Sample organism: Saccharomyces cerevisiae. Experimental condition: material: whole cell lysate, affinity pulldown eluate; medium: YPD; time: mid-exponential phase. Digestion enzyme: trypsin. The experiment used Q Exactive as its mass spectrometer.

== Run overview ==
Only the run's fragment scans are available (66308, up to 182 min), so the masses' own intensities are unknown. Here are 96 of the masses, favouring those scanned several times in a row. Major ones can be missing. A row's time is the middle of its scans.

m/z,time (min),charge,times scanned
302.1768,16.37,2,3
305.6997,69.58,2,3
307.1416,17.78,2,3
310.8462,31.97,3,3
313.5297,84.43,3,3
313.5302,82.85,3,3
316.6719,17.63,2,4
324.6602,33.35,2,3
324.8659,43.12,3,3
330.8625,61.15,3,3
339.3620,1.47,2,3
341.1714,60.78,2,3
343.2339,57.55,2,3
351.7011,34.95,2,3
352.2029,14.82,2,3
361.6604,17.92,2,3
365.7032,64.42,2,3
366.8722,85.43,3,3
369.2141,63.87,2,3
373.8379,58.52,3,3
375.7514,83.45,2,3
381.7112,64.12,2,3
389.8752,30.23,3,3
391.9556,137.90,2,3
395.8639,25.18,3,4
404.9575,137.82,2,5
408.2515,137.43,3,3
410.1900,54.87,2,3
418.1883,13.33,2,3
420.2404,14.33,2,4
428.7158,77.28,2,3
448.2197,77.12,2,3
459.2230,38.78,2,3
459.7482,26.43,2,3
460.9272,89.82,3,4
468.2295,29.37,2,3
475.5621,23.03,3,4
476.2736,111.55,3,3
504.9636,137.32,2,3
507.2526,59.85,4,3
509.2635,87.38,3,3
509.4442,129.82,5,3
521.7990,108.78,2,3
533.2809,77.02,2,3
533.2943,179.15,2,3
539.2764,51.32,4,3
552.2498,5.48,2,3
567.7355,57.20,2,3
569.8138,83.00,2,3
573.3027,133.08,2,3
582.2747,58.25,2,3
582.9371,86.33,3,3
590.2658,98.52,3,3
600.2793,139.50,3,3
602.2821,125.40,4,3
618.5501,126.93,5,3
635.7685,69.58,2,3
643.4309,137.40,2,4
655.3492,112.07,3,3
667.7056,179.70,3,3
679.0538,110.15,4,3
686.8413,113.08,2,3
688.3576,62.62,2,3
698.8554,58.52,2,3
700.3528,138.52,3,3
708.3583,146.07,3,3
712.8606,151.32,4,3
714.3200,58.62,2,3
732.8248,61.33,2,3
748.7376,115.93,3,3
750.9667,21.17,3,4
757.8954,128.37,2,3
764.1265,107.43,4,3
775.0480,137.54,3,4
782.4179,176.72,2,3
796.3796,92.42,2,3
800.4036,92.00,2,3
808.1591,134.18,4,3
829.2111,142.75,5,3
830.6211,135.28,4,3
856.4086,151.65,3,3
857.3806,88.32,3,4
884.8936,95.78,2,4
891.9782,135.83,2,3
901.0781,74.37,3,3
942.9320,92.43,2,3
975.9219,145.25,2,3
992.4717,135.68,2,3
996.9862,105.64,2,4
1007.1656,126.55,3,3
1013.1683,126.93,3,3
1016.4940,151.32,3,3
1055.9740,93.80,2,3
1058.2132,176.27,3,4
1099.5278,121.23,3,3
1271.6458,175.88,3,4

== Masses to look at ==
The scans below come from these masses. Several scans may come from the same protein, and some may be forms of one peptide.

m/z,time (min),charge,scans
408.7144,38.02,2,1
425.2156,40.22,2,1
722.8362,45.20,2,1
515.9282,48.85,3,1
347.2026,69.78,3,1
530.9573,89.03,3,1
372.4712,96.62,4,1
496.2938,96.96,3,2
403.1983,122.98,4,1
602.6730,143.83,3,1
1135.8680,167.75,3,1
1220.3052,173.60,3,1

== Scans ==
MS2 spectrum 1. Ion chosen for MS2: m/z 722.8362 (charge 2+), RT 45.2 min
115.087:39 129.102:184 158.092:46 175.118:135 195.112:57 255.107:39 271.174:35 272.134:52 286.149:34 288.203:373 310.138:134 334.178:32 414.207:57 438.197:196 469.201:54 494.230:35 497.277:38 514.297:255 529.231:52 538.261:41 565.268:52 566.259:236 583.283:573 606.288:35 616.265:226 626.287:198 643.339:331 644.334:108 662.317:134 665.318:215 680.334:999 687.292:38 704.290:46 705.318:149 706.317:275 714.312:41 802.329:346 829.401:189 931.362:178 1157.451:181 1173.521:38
Suggested sequence: DRATGDADEPELR, probability 0.99
Assignments:
  175.118 y1
  288.203 y2
  514.297 y4
  643.339 y5
  829.401 y7
  1173.521 y11
  665.318 y12(2+)
  272.134 b2
  616.265 b6
  687.292 b7
  802.329 b8
  931.362 b9
  1157.451 b11
  158.092 y1-NH3
  271.174 y2-NH3
  497.277 y4-NH3
  255.107 b2-NH3
  714.312 precursor-NH3(2+)

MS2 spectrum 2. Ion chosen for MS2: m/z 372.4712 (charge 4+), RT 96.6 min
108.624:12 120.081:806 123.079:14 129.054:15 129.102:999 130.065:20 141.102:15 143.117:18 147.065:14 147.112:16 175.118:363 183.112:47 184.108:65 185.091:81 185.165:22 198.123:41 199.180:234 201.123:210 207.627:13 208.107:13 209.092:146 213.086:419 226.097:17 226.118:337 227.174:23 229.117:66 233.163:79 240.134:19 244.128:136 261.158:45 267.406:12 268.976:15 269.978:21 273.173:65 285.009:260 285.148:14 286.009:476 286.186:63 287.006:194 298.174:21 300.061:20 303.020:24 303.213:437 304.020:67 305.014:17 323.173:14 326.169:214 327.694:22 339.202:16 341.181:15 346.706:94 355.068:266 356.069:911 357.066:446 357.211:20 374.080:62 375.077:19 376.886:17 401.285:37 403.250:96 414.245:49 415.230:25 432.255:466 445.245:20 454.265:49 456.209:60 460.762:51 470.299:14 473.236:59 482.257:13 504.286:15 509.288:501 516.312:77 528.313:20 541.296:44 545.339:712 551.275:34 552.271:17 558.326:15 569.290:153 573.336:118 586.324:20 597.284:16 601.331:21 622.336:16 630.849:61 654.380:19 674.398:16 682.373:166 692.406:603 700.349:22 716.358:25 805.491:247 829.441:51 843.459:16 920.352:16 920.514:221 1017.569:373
Suggested sequence: LLDKPDIFLEKR, probability 0.99
Assignments:
  175.118 y1
  303.213 y2
  432.255 y3
  545.339 y4
  273.173 y4(2+)
  692.406 y5
  346.706 y5(2+)
  805.491 y6
  403.250 y6(2+)
  920.514 y7
  460.762 y7(2+)
  1017.569 y8
  509.288 y8(2+)
  573.336 y9(2+)
  630.849 y10(2+)
  227.174 b2
  470.299 b4
  682.373 b6
  528.313 b9(2+)
  286.186 y2-NH3
  414.245 y3-H2O
  415.230 y3-NH3
  207.627 y3-H2O(2+)
  674.398 y5-H2O
  622.336 y10-NH3(2+)
  199.180 a2
  654.380 a6
  185.091 int. PD-CO
  201.123 int. LD-CO
  213.086 int. PD
  229.117 int. LD
  233.163 int. IF-CO
  244.128 int. DK
  261.158 int. IF
  326.169 int. PDI
  341.181 int. DKP
  357.211 int. LDK
  454.265 int. LDKP
  456.209 int. DKPD
  473.236 int. PDIF
  586.324 int. PDIFL
  120.081 Imm-F

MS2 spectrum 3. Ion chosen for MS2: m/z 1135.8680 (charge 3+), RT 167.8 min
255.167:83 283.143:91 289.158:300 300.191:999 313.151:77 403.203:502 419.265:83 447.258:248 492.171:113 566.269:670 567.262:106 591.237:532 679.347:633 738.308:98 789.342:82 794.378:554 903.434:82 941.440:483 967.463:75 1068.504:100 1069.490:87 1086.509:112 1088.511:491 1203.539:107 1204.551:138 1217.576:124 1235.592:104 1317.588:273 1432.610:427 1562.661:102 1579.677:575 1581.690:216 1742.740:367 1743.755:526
Suggested sequence: SVIFPQSYDPTITTLYFDNDFFDLYNNR, probability 0.99
Assignments:
  289.158 y2
  403.203 y3
  566.269 y4
  679.347 y5
  794.378 y6
  941.440 y7
  1088.511 y8
  1203.539 y9
  1317.588 y10
  1432.610 y11
  1579.677 y12
  1742.740 y13
  300.191 b3
  447.258 b4
  1235.592 b11
  1562.661 y12-NH3
  1217.576 b11-H2O
  419.265 a4
  313.151 int. PQS
  492.171 int. FDND
  591.237 int. PQSYD
  1204.551 y9 M+1
  1743.755 y13 M+1

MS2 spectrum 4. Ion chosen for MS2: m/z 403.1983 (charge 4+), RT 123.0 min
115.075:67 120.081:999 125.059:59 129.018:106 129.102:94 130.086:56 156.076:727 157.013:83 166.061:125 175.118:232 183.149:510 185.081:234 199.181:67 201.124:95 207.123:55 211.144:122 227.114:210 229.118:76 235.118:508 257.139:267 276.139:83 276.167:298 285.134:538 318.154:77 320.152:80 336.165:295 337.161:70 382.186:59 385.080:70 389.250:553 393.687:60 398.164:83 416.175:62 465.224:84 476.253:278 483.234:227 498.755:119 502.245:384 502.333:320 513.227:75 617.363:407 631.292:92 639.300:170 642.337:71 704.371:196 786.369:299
Suggested sequence: TPHFMPIFHFQAH, probability 0.99
Assignments:
  156.076 y1
  227.114 y2
  502.245 y4
  639.300 y5
  320.152 y5(2+)
  786.369 y6
  393.687 y6(2+)
  498.755 y8(2+)
  336.165 b3
  483.234 b4
  337.161 y3-H2O
  318.154 b3-H2O
  465.224 b4-H2O
  382.186 int. PHF
  416.175 int. HFM
  513.227 int. PHFM
  642.337 int. PIFHF
  120.081 Imm-F

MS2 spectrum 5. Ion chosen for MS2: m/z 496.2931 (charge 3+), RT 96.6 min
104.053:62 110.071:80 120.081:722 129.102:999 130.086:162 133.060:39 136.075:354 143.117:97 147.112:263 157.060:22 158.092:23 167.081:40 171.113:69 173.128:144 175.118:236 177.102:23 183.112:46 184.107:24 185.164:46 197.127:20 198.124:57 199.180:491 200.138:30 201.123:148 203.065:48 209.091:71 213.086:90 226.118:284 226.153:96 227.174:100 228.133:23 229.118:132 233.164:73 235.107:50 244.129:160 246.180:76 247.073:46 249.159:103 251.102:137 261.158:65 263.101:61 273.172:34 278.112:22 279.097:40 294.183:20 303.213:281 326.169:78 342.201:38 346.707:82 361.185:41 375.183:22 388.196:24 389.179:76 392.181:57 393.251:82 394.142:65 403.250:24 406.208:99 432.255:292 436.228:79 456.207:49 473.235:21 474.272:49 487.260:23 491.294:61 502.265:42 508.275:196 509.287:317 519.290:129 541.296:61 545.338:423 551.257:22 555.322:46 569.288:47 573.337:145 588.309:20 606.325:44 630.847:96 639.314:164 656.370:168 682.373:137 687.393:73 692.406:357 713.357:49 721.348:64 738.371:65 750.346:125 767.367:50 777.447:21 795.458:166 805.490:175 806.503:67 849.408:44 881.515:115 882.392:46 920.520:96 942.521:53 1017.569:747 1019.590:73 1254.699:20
The same neutral mass as scan 2, at another charge and at about the same time. Recurring here: that scan's y5(2+), y6, y6(2+), y7, y8, y8(2+), y9(2+) and y10(2+).
Suggested sequence: LLDKPDIFLEKR, probability 0.99
Assignments:
  175.118 y1
  303.213 y2
  432.255 y3
  545.338 y4
  273.172 y4(2+)
  692.406 y5
  346.707 y5(2+)
  805.490 y6
  403.250 y6(2+)
  920.520 y7
  1017.569 y8
  509.287 y8(2+)
  573.337 y9(2+)
  630.847 y10(2+)
  687.393 y11(2+)
  227.174 b2
  342.201 b3
  682.373 b6
  795.458 b7
  942.521 b8
  158.092 y1-NH3
  777.447 b7-H2O
  199.180 a2
  201.123 int. LD-CO
  213.086 int. PD
  226.153 int. KP
  229.118 int. LD
  233.164 int. IF-CO
  244.129 int. DK
  261.158 int. IF
  326.169 int. PDI
  456.207 int. DKPD
  473.235 int. PDIF
  120.081 Imm-F

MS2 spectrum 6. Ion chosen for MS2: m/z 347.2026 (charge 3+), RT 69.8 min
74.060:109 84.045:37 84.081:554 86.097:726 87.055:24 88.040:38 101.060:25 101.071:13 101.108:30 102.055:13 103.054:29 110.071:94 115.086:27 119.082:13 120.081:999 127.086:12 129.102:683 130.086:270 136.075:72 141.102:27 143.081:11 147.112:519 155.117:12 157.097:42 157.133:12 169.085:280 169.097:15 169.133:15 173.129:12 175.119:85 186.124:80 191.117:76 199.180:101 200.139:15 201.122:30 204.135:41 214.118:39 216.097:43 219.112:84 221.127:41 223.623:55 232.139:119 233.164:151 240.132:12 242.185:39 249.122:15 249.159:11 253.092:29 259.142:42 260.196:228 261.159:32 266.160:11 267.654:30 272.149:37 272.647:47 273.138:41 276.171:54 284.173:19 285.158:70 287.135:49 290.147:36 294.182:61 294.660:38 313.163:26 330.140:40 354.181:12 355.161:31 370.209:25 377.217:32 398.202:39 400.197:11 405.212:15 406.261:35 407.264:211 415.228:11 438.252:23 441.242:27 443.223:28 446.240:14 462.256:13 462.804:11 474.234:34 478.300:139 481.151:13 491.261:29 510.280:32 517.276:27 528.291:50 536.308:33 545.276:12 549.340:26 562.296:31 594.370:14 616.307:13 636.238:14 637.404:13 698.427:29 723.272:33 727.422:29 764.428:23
Suggested sequence: FKTNAAFLK, probability 0.99
Assignments:
  147.112 y1
  74.060 y1(2+)
  260.196 y2
  407.264 y3
  204.135 y3(2+)
  478.300 y4
  549.340 y5
  764.428 y7
  276.171 b2
  377.217 b3
  491.261 b4
  562.296 b5
  129.102 y1-H2O
  130.086 y1-NH3
  242.185 y2-H2O
  438.252 y8-NH3(2+)
  259.142 b2-NH3
  474.234 b4-NH3
  545.276 b5-NH3
  272.647 b5-H2O(2+)
  273.138 b5-NH3(2+)
  616.307 b6-NH3
  115.086 int. AA-CO
  143.081 int. AA
  191.117 int. AF-CO
  216.097 int. TN
  219.112 int. AF
  233.164 int. FL-CO
  261.159 int. FL
  287.135 int. TNA
  290.147 int. AAF
  415.228 int. KTNA
  84.081 Imm-K-NH3
  86.097 Imm-L/I
  87.055 Imm-N
  101.108 Imm-K
  120.081 Imm-F

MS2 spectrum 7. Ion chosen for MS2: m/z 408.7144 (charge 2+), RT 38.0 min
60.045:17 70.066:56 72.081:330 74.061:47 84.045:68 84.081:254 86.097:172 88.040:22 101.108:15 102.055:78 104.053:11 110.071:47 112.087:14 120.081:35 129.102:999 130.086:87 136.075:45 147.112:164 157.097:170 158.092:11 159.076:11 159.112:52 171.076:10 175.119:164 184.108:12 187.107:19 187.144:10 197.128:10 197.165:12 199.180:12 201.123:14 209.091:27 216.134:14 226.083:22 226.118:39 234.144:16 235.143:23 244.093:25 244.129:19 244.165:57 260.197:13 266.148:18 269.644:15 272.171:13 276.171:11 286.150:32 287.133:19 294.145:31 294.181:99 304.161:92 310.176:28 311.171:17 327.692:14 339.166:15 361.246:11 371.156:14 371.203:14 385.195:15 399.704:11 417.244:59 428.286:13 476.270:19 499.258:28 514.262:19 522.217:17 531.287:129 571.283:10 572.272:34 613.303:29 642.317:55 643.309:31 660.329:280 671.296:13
Suggested sequence: GVENIER, probability 0.99
Assignments:
  175.119 y1
  304.161 y2
  417.244 y3
  531.287 y4
  266.148 y4(2+)
  660.329 y5
  157.097 b2
  158.092 y1-NH3
  286.150 y2-H2O
  287.133 y2-NH3
  514.262 y4-NH3
  643.309 y5-NH3
  129.102 a2
  399.704 precursor-H2O(2+)
  226.083 int. EN-H2O
  244.093 int. EN
  72.081 Imm-V
  84.045 Imm-E-H2O
  86.097 Imm-L/I
  102.055 Imm-E
  112.087 Imm-R-NH3
Another precursor seems to contribute: VRDQM(+15.99)VDTLK [z=3] - y1 147.112, y2 260.197, y3 361.246, b3 371.203, y4 476.270, b4 499.258

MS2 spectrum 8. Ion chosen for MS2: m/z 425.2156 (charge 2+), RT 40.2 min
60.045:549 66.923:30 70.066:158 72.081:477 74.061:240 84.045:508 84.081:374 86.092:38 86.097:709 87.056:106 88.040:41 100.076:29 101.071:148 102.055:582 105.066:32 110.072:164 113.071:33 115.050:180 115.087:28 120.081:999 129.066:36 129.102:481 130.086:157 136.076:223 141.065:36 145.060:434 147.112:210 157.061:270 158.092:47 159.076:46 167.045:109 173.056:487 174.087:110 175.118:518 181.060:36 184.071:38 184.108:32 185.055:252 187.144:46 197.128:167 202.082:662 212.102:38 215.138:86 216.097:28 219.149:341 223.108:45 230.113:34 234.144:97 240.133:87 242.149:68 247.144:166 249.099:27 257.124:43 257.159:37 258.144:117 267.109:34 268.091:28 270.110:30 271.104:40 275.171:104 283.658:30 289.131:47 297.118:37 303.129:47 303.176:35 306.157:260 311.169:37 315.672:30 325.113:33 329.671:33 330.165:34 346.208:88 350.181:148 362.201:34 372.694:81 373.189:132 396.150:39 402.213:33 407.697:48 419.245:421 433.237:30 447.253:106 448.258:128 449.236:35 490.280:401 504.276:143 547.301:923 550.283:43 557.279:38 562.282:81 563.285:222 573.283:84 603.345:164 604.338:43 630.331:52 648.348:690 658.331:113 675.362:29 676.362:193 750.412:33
Suggested sequence: SNTGALMR, probability 0.99
Assignments:
  175.118 y1
  306.157 y2
  419.245 y3
  490.280 y4
  547.301 y5
  648.348 y6
  202.082 b2
  303.129 b3
  158.092 y1-NH3
  289.131 y2-NH3
  402.213 y3-NH3
  315.672 y6-H2O(2+)
  372.694 y7-H2O(2+)
  373.189 y7-NH3(2+)
  184.071 b2-H2O
  185.055 b2-NH3
  60.045 a1
  174.087 a2
  212.102 int. TGA-H2O
  230.113 int. TGA
  242.149 int. GAL
  74.061 Imm-T
  86.097 Imm-L/I
  87.056 Imm-N

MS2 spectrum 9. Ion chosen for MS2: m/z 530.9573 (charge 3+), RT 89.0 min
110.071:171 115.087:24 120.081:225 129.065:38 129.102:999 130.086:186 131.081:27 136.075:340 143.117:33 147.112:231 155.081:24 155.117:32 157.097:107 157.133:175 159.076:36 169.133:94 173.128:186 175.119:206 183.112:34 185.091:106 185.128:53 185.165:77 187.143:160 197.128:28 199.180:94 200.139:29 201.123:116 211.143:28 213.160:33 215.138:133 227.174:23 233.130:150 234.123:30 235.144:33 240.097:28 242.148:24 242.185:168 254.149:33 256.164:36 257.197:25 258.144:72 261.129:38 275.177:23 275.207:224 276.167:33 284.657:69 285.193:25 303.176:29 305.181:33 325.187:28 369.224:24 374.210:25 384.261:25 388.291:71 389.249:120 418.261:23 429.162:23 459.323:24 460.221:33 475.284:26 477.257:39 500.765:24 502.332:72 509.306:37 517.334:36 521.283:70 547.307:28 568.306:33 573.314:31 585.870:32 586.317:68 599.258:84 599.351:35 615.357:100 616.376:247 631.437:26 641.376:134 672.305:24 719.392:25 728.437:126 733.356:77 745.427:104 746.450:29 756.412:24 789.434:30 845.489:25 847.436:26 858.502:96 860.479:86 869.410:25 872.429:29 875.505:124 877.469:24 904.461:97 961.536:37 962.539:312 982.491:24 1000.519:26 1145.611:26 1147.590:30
Suggested sequence: KIENTM(+15.99)LENITLR, probability 0.99
Assignments:
  175.119 y1
  389.249 y3
  502.332 y4
  616.376 y5
  745.427 y6
  858.502 y7
  242.185 b2
  586.317 b5
  733.356 b6
  599.351 y5-NH3
  568.306 b5-H2O
  284.657 b5-H2O(2+)

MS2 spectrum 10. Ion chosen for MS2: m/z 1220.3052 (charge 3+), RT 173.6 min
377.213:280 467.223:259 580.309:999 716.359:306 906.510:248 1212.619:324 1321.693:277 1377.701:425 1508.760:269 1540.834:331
Suggested sequence: HTLDIINVLTDQNPIQVVVDAITNTGPREDTTR, probability 0.60
Assignments:
  377.213 y3
  716.359 y13(2+)
  1212.619 y22(2+)
  467.223 b4
  580.309 b5
  906.510 b8

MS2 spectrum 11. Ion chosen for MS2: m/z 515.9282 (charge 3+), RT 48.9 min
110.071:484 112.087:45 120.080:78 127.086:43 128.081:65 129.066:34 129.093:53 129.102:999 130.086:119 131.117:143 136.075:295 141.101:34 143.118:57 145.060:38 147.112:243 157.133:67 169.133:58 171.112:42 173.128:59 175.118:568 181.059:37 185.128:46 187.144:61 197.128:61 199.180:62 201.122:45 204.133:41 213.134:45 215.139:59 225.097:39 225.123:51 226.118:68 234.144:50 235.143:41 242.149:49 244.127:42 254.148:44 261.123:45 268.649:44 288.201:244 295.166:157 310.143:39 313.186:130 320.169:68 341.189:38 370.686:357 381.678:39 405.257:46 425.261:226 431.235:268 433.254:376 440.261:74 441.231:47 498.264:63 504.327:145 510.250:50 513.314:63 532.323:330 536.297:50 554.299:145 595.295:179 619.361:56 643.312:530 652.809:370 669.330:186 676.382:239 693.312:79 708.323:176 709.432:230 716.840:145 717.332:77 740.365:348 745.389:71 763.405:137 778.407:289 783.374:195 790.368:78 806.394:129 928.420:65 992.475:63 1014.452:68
Suggested sequence: RYLVSGSNDEHIR, probability 0.99
Assignments:
  175.118 y1
  288.201 y2
  425.261 y3
  213.134 y3(2+)
  554.299 y4
  669.330 y5
  783.374 y6
  1014.452 y9
  320.169 b2
  433.254 b3
  532.323 b4
  619.361 b5
  676.382 b6
  763.405 b7
  992.475 b9
  536.297 y4-H2O
  268.649 y4-H2O(2+)
  745.389 b7-H2O
  405.257 a3
  504.327 a4
  510.250 precursor-NH3(3+)
  226.118 int. VSG-H2O
  244.127 int. VSG
  110.071 Imm-H
  112.087 Imm-R-NH3
  136.075 Imm-Y

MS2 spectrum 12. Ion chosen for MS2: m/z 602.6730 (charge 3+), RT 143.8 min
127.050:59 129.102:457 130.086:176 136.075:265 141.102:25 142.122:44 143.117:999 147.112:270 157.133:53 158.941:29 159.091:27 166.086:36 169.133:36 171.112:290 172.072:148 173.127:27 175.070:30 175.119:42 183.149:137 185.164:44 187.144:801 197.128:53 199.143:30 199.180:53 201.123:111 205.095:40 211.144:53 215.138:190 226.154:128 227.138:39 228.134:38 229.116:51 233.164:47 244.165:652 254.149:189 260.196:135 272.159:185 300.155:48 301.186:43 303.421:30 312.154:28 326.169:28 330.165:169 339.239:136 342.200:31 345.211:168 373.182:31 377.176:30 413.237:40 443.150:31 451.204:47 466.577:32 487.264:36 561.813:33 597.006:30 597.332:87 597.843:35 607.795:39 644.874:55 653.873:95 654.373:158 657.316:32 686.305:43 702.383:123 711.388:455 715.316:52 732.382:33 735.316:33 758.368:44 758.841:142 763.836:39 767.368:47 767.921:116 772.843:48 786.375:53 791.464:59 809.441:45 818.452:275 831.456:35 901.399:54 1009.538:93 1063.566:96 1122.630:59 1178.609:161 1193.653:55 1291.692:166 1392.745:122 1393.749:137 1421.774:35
Suggested sequence: unassigned

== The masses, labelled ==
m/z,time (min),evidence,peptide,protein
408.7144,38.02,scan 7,GVENIER,RPO21
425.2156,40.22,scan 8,SNTGALMR,RPO21
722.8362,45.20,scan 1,DRATGDADEPELR,RPO21
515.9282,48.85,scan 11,RYLVSGSNDEHIR,MAK11
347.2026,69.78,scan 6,FKTNAAFLK,VTC3
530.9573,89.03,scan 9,KIENTM(+15.99)LENITLR,RPO21
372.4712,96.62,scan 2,LLDKPDIFLEKR,VTC3
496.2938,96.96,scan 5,LLDKPDIFLEKR,VTC3
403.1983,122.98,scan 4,TPHFMPIFHFQAH,MAK11
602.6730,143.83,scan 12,unassigned,-
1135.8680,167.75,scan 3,SVIFPQSYDPTITTLYFDNDFFDLYNNR,VTC3
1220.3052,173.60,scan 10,HTLDIINVLTDQNPIQVVVDAITNTGPREDTTR (uncertain),"RPS5, if the peptide is right"

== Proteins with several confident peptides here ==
- Scans 1, 7, 8 and 9: 4 peptides of DNA-directed RNA polymerase II subunit RPB1 (RPO21, P04050). These scans cover residues 188-200, 1262-1281 and 1392-1399 of its 1733 residues.
- Scans 2, 3, 5 and 6: 3 peptides of Vacuolar transporter chaperone 3 complex subunit 3 (VTC3, Q02725). These scans cover residues 285-312, 330-341 and 641-649 of its 835 residues.
- Scans 4 and 11: 2 peptides of Protein MAK11 (MAK11, P20484). These scans cover residues 39-51 and 63-75 of its 414 residues.